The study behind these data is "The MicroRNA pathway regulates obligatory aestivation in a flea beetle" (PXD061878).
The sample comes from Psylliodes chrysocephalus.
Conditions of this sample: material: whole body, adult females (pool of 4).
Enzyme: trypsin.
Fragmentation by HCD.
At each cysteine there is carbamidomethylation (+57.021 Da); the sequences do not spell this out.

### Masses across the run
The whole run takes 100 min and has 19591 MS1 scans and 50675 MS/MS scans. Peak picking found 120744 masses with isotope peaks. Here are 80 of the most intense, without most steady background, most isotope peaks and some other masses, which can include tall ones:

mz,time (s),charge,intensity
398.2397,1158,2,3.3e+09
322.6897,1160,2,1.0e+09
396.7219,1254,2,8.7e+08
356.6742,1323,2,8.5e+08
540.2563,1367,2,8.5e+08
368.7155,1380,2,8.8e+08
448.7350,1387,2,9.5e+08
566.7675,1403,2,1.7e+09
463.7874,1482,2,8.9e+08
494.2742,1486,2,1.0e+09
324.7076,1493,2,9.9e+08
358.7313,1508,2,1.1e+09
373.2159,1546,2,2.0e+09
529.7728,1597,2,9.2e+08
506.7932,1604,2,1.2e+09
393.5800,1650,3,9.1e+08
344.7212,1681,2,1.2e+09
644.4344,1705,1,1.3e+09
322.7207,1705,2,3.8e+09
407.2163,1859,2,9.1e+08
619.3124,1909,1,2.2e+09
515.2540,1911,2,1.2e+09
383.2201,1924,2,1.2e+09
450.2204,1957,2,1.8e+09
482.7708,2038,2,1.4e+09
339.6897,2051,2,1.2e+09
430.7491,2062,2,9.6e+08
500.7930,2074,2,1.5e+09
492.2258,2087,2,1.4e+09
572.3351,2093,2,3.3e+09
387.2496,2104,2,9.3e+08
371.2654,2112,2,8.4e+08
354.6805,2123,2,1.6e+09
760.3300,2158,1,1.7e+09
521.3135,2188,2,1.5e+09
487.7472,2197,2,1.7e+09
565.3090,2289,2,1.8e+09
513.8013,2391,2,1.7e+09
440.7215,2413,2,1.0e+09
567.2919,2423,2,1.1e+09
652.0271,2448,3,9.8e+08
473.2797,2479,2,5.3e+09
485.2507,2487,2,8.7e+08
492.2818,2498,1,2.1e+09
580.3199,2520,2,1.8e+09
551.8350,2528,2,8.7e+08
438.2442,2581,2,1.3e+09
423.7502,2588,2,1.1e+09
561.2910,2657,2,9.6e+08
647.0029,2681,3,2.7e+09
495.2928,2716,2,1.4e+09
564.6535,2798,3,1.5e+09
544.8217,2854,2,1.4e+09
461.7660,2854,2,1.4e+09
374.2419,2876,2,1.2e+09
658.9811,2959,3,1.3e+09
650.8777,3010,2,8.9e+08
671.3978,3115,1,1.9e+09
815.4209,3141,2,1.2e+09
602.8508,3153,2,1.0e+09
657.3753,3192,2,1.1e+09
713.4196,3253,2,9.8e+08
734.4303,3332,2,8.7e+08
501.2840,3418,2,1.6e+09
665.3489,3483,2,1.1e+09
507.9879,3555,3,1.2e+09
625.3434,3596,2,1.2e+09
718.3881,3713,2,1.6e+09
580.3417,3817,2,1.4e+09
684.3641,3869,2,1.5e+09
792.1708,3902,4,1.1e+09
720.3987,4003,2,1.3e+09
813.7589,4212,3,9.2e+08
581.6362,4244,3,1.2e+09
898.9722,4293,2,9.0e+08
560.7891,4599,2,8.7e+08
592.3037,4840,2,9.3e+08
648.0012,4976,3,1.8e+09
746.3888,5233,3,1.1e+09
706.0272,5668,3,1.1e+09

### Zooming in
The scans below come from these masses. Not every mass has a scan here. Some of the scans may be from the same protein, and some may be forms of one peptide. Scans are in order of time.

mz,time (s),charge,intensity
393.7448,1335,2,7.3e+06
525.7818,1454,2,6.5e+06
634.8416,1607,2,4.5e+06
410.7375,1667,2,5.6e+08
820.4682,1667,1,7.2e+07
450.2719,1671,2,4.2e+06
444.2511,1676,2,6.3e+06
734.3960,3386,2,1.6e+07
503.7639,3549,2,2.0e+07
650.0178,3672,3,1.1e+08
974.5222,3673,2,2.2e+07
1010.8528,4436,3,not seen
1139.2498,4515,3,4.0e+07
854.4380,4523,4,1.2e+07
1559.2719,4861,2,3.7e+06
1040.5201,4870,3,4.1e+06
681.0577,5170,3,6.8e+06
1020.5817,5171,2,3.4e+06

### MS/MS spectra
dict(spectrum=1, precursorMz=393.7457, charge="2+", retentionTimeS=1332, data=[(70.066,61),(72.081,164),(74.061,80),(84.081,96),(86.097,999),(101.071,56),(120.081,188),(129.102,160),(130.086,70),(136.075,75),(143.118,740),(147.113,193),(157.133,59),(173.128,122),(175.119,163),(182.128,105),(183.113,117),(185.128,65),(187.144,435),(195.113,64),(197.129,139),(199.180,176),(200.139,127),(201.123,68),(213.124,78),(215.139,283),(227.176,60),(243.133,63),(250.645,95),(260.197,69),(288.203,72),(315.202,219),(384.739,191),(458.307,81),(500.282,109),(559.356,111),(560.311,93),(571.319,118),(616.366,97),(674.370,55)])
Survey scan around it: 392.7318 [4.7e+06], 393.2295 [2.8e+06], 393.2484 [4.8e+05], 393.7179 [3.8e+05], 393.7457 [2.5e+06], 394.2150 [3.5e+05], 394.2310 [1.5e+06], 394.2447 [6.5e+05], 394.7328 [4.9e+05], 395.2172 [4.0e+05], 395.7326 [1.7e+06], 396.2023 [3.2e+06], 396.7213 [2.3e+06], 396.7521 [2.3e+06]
Peaks accounted for: y1 +R (175.12), y2 +I (288.20), y5 +ASL (559.36), a2 (200.14), precursor-H2O++ (384.74), immonium L/I (86.10)
Best candidate: LNASLIR
Estimated probability: 0.40
Also possible: anything else, probability 0.60

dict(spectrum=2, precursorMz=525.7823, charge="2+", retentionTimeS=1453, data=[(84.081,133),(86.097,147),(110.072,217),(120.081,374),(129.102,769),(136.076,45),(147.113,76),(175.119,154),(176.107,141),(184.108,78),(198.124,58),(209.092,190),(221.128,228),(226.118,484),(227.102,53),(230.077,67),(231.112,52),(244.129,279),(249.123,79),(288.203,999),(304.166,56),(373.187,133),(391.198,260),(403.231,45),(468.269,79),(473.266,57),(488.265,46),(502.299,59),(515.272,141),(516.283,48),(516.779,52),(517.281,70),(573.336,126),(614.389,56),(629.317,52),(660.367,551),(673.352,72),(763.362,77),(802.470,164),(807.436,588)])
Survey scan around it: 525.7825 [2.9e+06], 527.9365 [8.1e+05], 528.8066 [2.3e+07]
Peaks accounted for: y1 +R (175.12), y2 +I (288.20), y3 +D (403.23), y4 +V (502.30), y5 +A (573.34), y6 +S (660.37), y7 +F (807.44), y8++ +K (468.27), b2 +DK (244.13), b3 +F (391.20), b7 (763.36), b2-H2O (226.12), b2-NH3 (227.10), b3-H2O (373.19), precursor-H2O++ (516.78), immonium K-NH3 (84.08), immonium L/I (86.10), immonium F (120.08)
Best candidate: DKFSAVDIR
Estimated probability: 0.99
Also possible: none close

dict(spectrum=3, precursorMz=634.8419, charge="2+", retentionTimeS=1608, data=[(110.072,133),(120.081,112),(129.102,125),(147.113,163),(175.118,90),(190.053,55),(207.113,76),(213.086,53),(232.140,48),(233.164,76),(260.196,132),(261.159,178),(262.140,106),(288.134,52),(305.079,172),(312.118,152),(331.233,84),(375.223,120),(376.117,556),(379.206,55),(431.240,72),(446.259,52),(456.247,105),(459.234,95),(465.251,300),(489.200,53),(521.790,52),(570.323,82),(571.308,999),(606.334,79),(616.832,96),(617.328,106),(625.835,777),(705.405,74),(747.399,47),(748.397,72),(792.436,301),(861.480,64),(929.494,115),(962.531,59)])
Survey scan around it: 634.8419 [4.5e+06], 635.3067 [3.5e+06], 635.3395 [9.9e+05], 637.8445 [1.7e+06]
Peaks accounted for: y1 +R (175.12), y2 +G (232.14), y3 +F (379.21), y5 +QV (606.33), y6 +V (705.41), y7 +S (792.44), y8 +H (929.49), y8++ (465.25), y9++ +I (521.79), y10++ +P (570.32), y8-H2O++ (456.25), b4-H2O (459.23), precursor-H2O++ (625.84), immonium H (110.07), immonium F (120.08)
Best candidate: EPIHSVQVFGR
Estimated probability: 0.99
Also possible: none close

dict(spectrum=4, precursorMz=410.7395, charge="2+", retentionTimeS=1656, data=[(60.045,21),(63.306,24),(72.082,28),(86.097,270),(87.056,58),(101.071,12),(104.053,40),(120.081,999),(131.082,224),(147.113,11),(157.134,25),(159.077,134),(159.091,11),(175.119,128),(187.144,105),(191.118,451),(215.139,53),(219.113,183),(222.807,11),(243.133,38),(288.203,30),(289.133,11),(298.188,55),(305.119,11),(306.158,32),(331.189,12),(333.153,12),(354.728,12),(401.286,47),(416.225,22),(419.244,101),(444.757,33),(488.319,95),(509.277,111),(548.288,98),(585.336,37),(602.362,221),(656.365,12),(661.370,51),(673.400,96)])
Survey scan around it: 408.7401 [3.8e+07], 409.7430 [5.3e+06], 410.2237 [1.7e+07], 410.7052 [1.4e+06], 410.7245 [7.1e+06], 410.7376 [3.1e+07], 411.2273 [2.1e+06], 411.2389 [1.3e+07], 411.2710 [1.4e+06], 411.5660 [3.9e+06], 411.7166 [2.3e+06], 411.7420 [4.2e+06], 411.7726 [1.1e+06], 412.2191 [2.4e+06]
Peaks accounted for: y1 +R (175.12), y2 +L (288.20), y3 +L (401.29), y4 +S (488.32), y5 +N (602.36), y6 +A (673.40), b2 +FA (219.11), b3 +N (333.15), y5-NH3 (585.34), a2 (191.12), immonium S (60.05), immonium L/I (86.10), immonium N (87.06), immonium F (120.08)
Best candidate: FANSLLR
Estimated probability: 0.99
Also possible: none close

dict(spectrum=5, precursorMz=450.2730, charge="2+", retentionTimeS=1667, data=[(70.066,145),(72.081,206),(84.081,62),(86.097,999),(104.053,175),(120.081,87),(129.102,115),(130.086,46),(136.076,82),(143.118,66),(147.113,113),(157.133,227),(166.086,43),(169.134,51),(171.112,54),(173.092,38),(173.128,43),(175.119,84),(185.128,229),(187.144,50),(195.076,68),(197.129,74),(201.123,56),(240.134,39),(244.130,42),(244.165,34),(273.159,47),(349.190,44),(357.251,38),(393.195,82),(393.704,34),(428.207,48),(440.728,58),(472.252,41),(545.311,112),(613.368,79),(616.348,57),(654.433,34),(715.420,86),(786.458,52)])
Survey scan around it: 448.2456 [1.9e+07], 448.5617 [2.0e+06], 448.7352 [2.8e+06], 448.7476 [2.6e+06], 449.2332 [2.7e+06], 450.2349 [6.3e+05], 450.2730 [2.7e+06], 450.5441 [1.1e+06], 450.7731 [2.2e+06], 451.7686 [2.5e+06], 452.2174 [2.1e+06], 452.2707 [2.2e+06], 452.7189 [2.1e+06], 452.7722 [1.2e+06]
Peaks accounted for: y1 +K (147.11), y3 +MA (349.19), y5 +PV (545.31), y5++ (273.16), y6 +A (616.35), y7 +V (715.42), y8 +A (786.46), b2 +IA (185.13), y1-H2O (129.10), y1-NH3 (130.09), y2-NH3 (201.12), a2 (157.13), internal-AV-CO (143.12), internal-PV-CO (169.13), internal-AV (171.11), internal-PV (197.13), immonium P (70.07), immonium V (72.08), immonium K-NH3 (84.08), immonium L/I (86.10), immonium M (104.05)
Best candidate: IAVAPVMAK
Estimated probability: 0.99
Also possible: none close

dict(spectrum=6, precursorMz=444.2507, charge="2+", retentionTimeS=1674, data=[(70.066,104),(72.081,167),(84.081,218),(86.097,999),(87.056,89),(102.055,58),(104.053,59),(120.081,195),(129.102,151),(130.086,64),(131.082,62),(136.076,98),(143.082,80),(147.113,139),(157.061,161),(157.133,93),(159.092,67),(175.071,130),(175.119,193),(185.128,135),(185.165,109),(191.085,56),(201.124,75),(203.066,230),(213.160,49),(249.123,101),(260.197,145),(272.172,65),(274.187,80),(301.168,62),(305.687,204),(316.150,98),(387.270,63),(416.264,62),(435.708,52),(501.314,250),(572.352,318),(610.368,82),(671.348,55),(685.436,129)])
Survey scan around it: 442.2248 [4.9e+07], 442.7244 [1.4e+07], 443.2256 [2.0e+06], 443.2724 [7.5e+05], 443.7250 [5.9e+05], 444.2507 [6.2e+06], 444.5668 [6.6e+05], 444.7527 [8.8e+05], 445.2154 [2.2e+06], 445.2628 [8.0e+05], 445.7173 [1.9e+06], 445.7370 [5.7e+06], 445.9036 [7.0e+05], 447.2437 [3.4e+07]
Peaks accounted for: y1 +R (175.12), y2 +V (274.19), y3 +I (387.27), y4 +N (501.31), y5 +A (572.35), y6 +L (685.44), b2 +SD (203.07), b3 +L (316.15), a2 (175.07), internal-LA-CO (157.13), internal-LA (185.13), internal-IV-CO (185.17), internal-IV (213.16), immonium V (72.08), immonium L/I (86.10), immonium N (87.06)
Best candidate: SDLANIVR
Estimated probability: 0.99
Also possible: none close

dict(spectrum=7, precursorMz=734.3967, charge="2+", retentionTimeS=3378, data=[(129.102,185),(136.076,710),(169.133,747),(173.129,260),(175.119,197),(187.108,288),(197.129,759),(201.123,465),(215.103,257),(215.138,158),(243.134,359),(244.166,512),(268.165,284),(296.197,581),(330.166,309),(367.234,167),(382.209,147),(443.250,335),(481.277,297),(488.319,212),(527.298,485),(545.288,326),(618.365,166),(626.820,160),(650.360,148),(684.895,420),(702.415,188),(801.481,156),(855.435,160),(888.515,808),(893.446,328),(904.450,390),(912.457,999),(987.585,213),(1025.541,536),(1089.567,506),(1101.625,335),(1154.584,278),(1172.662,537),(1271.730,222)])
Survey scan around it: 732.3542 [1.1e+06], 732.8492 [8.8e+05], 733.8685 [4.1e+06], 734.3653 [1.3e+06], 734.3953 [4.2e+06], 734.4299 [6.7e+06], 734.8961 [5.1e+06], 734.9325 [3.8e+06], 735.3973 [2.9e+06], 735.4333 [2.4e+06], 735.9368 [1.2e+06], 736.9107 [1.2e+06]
Peaks accounted for: y2 +PK (244.17), y4 +PW (527.30), y7 +AQE (855.44), y8 +G (912.46), y9 +L (1025.54), y10 +E (1154.58), b2 +IS (201.12), b4 +LE (443.25), y1-H2O (129.10), b3-H2O (296.20), a2 (173.13), internal-SLE (330.17)
Best candidate: ISLELGAQEPWPK
Estimated probability: 0.99
Also possible: none close
Apparently also in the isolation window: VPVANVSVVDLTVR, 2+, precursor 734.43. Ions: y1 (175.12), b2 (197.13), b4 (367.23), b5 (481.28), y4 (488.32), y6 (702.42), y7 (801.48), y8 (888.52), y9 (987.59), y10 (1101.63), y11 (1172.66), y12 (1271.73)

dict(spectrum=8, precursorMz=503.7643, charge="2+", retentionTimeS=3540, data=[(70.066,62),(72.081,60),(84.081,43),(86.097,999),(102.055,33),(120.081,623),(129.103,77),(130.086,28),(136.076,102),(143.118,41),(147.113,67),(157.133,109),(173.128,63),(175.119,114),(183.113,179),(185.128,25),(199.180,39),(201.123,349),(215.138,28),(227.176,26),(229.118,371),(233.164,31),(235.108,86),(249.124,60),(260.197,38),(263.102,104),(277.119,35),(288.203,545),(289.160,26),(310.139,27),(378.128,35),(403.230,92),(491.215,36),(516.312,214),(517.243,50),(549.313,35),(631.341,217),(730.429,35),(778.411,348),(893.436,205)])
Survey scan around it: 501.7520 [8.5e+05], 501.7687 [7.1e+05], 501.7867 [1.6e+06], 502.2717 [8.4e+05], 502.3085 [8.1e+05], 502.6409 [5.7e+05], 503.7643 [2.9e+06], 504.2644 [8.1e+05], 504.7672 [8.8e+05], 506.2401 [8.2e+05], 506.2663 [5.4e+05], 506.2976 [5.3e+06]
Peaks accounted for: y1 +R (175.12), y2 +L (288.20), y3 +D (403.23), y4 +I (516.31), y5 +D (631.34), y6 +F (778.41), y7 +D (893.44), b2 +LD (229.12), b4 +FD (491.22), a2 (201.12), internal-DF-CO (235.11), internal-DF (263.10), internal-DFD (378.13), immonium L/I (86.10), immonium F (120.08)
Best candidate: LDFDIDLR
Estimated probability: 0.99
Also possible: none close

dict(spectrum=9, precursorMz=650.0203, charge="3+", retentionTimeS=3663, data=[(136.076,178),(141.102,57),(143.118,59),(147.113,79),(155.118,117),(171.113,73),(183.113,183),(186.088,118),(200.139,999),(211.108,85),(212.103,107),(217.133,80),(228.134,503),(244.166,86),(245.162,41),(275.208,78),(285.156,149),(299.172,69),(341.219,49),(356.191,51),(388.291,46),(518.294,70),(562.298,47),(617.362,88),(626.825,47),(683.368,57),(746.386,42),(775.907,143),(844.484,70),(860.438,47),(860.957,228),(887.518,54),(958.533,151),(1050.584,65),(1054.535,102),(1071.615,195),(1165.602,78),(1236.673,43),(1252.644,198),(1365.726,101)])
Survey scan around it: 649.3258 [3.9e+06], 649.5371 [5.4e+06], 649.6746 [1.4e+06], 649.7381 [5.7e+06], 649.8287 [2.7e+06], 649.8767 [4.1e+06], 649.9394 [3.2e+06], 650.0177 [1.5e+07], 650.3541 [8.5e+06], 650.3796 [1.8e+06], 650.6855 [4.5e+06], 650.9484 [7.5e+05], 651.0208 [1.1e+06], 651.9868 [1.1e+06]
Peaks accounted for: y1 +K (147.11), y2 +K (275.21), y3 +L (388.29), y7 (887.52), y8 +Y (1050.58), y9 +D (1165.60), y10 +S (1252.64), y10++ (626.83), y11 +L (1365.73), y11++ (683.37), y13++ +GQ (775.91), y15++ +GL (860.96), b2 +NL (228.13), b3 +G (285.16), b2-NH3 (211.11), a2 (200.14), internal-LG-CO (143.12), internal-LG (171.11), internal-GQ (186.09), internal-LGQ (299.17), internal-LGLG (341.22), internal-GLGQ (356.19), immonium Y (136.08)
Best candidate: NLGLGQLSDYEQELLKK
Estimated probability: 0.99
Also possible: none close

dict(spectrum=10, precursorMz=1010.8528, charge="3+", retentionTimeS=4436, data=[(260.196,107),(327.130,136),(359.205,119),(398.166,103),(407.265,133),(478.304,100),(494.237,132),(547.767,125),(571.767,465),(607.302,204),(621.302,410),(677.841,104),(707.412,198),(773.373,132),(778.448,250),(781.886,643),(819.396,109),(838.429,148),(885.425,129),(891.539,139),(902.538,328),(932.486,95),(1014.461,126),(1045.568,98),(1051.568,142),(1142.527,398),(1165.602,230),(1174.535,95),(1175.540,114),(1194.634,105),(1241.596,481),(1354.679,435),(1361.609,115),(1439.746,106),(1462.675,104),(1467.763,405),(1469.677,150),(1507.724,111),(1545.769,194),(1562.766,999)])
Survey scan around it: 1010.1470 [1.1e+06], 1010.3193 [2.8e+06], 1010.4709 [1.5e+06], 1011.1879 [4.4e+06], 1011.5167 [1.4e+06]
Peaks accounted for: y2 +LK (260.20), y3 +F (407.27), y4 +A (478.30), y6 +TQ (707.41), y7 +A (778.45), y8 +L (891.54), y9 +C (1051.57), y10 +N (1165.60), y14 (1562.77), y14++ (781.89), y15++ +L (838.43), b7 (885.43), b8 +E (1014.46), b9 +Q (1142.53), b9++ (571.77), b10 +V (1241.60), b10++ (621.30), b11 +L (1354.68), b11++ (677.84), b12 +L (1467.76), y14-NH3++ (773.37), internal-PDN (327.13), internal-PDNA (398.17)
Best candidate: FFQPHEVEQVLLPDNANCLATQAFLK picked at isotope +1
Estimated probability: 0.90
Also possible: none close

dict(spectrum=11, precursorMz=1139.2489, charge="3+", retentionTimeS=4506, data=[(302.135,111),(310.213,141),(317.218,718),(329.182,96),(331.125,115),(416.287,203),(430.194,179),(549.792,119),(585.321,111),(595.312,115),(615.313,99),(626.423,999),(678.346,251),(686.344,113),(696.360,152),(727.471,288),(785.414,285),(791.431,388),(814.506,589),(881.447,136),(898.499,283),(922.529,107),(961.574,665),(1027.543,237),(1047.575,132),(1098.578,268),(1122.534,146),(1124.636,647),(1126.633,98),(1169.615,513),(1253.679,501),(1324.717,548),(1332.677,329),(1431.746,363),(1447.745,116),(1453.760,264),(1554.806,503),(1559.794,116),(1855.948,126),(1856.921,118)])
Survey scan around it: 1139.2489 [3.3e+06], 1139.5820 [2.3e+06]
Peaks accounted for: y3 +LGK (317.22), y4 +V (416.29), y6 +PL (626.42), y7 +T (727.47), y8 +S (814.51), y9 +F (961.57), y10 +Y (1124.64), y11 +E (1253.68), y12 +A (1324.72), y13 +E (1453.76), y14 +T (1554.81), y17 +SDV (1855.95), b7 (686.34), b8 +V (785.41), b9 +I (898.50), b10 +E (1027.54), b11 +A (1098.58), b11++ (549.79), b12 +A (1169.62), b13 +Y (1332.68), b14 +V (1431.75), b15 +Q (1559.79), internal-SDV (302.14), internal-PLV (310.21), internal-ESN (331.13), internal-ESNV (430.19)
Best candidate: GLKGESNVIEAAYVQSDVTEAEYFSTPLVLGK picked at isotope +1
Estimated probability: 0.99
Also possible: none close

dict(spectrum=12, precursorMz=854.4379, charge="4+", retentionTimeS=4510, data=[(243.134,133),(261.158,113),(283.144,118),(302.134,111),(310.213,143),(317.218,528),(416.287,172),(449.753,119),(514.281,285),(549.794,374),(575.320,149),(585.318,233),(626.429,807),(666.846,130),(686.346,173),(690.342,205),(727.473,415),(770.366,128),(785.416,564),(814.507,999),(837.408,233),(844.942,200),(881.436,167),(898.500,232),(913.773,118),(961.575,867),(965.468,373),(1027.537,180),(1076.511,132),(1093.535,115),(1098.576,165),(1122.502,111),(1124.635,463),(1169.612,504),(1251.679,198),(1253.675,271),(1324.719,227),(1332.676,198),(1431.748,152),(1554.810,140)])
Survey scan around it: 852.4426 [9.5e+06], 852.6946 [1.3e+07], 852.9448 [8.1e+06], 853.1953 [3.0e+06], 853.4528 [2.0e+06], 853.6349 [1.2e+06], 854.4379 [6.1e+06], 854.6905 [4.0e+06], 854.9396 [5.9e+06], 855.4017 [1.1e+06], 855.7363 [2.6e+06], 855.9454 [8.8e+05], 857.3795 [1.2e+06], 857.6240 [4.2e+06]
Peaks accounted for: y3 +LGK (317.22), y4 +V (416.29), y6 +PL (626.43), y7 +T (727.47), y8 +S (814.51), y9 +F (961.58), y10 +Y (1124.64), y11 +E (1253.68), y12 +A (1324.72), y14 +TE (1554.81), b7 (686.35), b8 +V (785.42), b9 +I (898.50), b9++ (449.75), b10 +E (1027.54), b10++ (514.28), b11 +A (1098.58), b11++ (549.79), b12 +A (1169.61), b12++ (585.32), b13 +Y (1332.68), b13++ (666.85), b14 +V (1431.75), b17++ +QSD (881.44), internal-IE (243.13), internal-SDV (302.13), internal-PLV (310.21)
Best candidate: GLKGESNVIEAAYVQSDVTEAEYFSTPLVLGK
Estimated probability: 0.99
Also possible: none close

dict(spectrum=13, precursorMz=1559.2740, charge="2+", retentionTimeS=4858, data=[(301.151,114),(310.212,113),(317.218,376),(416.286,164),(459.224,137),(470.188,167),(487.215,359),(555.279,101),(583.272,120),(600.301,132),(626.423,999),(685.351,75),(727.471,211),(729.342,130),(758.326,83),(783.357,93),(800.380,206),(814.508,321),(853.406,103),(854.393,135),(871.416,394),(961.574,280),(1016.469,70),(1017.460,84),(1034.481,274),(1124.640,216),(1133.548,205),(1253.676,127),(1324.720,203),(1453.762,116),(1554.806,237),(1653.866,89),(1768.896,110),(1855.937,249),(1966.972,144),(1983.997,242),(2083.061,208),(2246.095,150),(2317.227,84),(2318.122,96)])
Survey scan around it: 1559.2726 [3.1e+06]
Peaks accounted for: y3 +LGK (317.22), y4 +V (416.29), y6 +PL (626.42), y7 +T (727.47), y8 +S (814.51), y9 +F (961.57), y10 +Y (1124.64), y11 +E (1253.68), y12 +A (1324.72), y13 +E (1453.76), y14 +T (1554.81), y15 +V (1653.87), y16 +D (1768.90), y17 +S (1855.94), y18 +Q (1984.00), y19 +V (2083.06), b5 (487.22), b6 +I (600.30), b7 +E (729.34), b8 +A (800.38), b9 +A (871.42), b10 +Y (1034.48), b11 +V (1133.55), y18-NH3 (1966.97), b5-NH3 (470.19), b6-NH3 (583.27), b8-NH3 (783.36), b9-H2O (853.41), b9-NH3 (854.39), b10-H2O (1016.47), b10-NH3 (1017.46), a5 (459.22), internal-SNV (301.15), internal-PLV (310.21)
Best candidate: GESNVIEAAYVQSDVTEAEYFSTPLVLGK picked at isotope +1
Estimated probability: 0.99
Also possible: none close

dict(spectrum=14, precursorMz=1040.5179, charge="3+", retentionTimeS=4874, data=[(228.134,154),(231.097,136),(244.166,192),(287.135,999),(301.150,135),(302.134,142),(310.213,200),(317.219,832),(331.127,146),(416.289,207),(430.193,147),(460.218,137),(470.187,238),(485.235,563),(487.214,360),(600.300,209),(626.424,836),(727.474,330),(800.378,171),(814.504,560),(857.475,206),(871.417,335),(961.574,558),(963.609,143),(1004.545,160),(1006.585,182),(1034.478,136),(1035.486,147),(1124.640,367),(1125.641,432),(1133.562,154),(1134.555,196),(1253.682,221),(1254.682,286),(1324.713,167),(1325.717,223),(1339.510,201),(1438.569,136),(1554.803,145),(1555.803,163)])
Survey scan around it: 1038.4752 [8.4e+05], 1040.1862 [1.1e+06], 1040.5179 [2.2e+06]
Peaks accounted for: y3 +LGK (317.22), y4 +V (416.29), y6 +PL (626.42), y7 +T (727.47), y8 +S (814.50), y9 +F (961.57), y10 +Y (1124.64), y11 +E (1253.68), y12 +A (1324.71), y14 +TE (1554.80), b5 (487.21), b6 +I (600.30), b8 +EA (800.38), b9 +A (871.42), b10 +Y (1034.48), b11 +V (1133.56), b5-NH3 (470.19), internal-VQ (228.13), internal-TE (231.10), internal-SNV (301.15), internal-SDV (302.13), internal-PLV (310.21), internal-ESN (331.13), internal-ESNV (430.19), b10 isotope (1035.49), y10 isotope (1125.64), y11 isotope (1254.68), y12 isotope (1325.72), y14 isotope (1555.80)
Best candidate: GESNVIEAAYVQSDVTEAEYFSTPLVLGK picked at isotope +3
Estimated probability: 0.98
Also possible: none close

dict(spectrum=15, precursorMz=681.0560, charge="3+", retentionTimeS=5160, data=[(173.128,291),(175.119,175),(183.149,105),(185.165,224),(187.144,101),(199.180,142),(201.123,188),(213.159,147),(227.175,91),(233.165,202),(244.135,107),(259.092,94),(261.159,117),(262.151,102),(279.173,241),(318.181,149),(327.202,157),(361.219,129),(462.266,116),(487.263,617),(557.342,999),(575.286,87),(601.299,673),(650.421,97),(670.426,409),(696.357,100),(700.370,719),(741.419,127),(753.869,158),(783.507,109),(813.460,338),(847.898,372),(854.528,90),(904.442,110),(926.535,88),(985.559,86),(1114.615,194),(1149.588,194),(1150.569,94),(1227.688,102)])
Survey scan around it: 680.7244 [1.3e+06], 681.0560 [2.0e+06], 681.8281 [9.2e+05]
Peaks accounted for: y1 +R (175.12), y4 +PSQ (487.26), y4++ (244.14), y5 +N (601.30), y6 +V (700.37), y7 +L (813.46), y8 +L (926.54), b2 +FL (261.16), b3 +G (318.18), b10 (985.56), b11 +E (1114.62), b12 +L (1227.69), a2 (233.17), internal-IV-CO (185.17), internal-LL-CO (199.18), internal-IV (213.16), internal-LL (227.18), internal-EE (259.09), internal-LVN (327.20)
Best candidate: FLGLGIVGVEELLVNPSQR picked at isotope +1
Estimated probability: 0.99
Also possible: none close

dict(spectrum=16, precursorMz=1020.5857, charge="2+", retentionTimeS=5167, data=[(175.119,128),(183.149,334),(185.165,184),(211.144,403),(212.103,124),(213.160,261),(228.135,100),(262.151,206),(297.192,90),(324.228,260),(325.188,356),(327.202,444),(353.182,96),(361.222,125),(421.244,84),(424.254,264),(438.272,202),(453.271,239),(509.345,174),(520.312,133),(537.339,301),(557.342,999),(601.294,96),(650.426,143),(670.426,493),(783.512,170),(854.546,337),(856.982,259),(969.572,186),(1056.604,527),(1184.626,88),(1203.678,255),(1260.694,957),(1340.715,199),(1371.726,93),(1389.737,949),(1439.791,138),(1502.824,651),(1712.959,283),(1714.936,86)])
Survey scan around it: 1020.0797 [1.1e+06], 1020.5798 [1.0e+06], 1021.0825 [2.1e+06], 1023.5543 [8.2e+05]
Peaks accounted for: y1 +R (175.12), y2 +S (262.15), y3 +V (361.22), y5 +PV (557.34), y6 +L (670.43), y7 +I (783.51), y8 +A (854.55), y9 +D (969.57), y10 +S (1056.60), y11 +F (1203.68), y12 +G (1260.69), y13 +E (1389.74), y14 +I (1502.82), y16 +PI (1712.96), y16++ (856.98), b2 +VL (213.16), b3 +N (327.20), b4 +P (424.25), b5 +I (537.34), b6 +I (650.43), y13-H2O (1371.73), b5-NH3 (520.31), a2 (185.17), a5 (509.35), internal-PI-CO (183.15), internal-PI (211.14), internal-NP (212.10), internal-LN (228.14), internal-PII (324.23), internal-LNP (325.19), internal-LNPI (438.27), internal-PIIE (453.27)
Best candidate: VLNPIIEGFSDAILPVVSR picked at isotope +1
Estimated probability: 0.90
Also possible: none close

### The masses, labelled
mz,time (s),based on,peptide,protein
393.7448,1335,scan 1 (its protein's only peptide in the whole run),LNASLIR (only a guess),"Major facilitator superfamily (MFS) profile domain-containing protein (A0A9P0G9Y9), if the peptide is right (rests on one peptide)"
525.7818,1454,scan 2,DKFSAVDIR,Small ribosomal subunit protein uS9 (A0A9P0G587)
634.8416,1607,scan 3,EPIHSVQVFGR,Small ribosomal subunit protein uS9 (A0A9P0G587)
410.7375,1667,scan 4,FANSLLR,"Malate dehydrogenase, mitochondrial (A0A9P0CJV0)"
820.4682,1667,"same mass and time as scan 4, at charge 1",FANSLLR,"Malate dehydrogenase, mitochondrial (A0A9P0CJV0)"
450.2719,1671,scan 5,IAVAPVMAK,Uncharacterized protein (A0A9P0D805)
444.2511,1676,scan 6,SDLANIVR,Metaxin (A0A9P0CYE8)
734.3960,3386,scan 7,ISLELGAQEPWPK,Metaxin (A0A9P0CYE8)
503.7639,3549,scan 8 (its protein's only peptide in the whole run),LDFDIDLR,Uncharacterized protein (A0A9P0GCZ9) (rests on one peptide)
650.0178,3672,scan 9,NLGLGQLSDYEQELLKK,"Malate dehydrogenase, mitochondrial (A0A9P0CJV0)"
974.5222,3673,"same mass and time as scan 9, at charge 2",NLGLGQLSDYEQELLKK,"Malate dehydrogenase, mitochondrial (A0A9P0CJV0)"
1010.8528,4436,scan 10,FFQPHEVEQVLLPDNANCLATQAFLK picked at isotope +1,Metaxin (A0A9P0CYE8)
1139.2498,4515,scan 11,GLKGESNVIEAAYVQSDVTEAEYFSTPLVLGK picked at isotope +1,"Malate dehydrogenase, mitochondrial (A0A9P0CJV0)"
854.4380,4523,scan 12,GLKGESNVIEAAYVQSDVTEAEYFSTPLVLGK,"Malate dehydrogenase, mitochondrial (A0A9P0CJV0)"
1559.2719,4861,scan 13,GESNVIEAAYVQSDVTEAEYFSTPLVLGK picked at isotope +1,"Malate dehydrogenase, mitochondrial (A0A9P0CJV0)"
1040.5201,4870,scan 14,GESNVIEAAYVQSDVTEAEYFSTPLVLGK picked at isotope +3,"Malate dehydrogenase, mitochondrial (A0A9P0CJV0)"
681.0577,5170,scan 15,FLGLGIVGVEELLVNPSQR picked at isotope +1,Uncharacterized protein (A0A9P0D805)
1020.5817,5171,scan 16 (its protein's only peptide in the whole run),VLNPIIEGFSDAILPVVSR picked at isotope +1,EGF-like domain-containing protein (A0A9P0GMN0) (rests on one peptide)

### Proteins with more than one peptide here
- Scans 2 and 3: 2 peptides of Small ribosomal subunit protein uS9 (PSYICH_LOCUS1641, A0A9P0G587). These scans cover residues 11-21 and 67-75 of its 152 residues.
- Scans 4, 9, 11, 12, 13 and 14: 4 peptides of Malate dehydrogenase, mitochondrial (PSYICH_LOCUS1346, A0A9P0CJV0). These scans cover residues 257-295 and 301-317 of its 335 residues.
- Scans 5 and 15: 2 peptides of Uncharacterized protein (PSYICH_LOCUS13660, A0A9P0D805). These scans cover residues 85-93 and 443-461 of its 900 residues.
- Scans 6, 7 and 10: 3 peptides of Metaxin (PSYICH_LOCUS8879, A0A9P0CYE8). These scans cover residues 7-19, 23-48 and 229-236 of its 259 residues.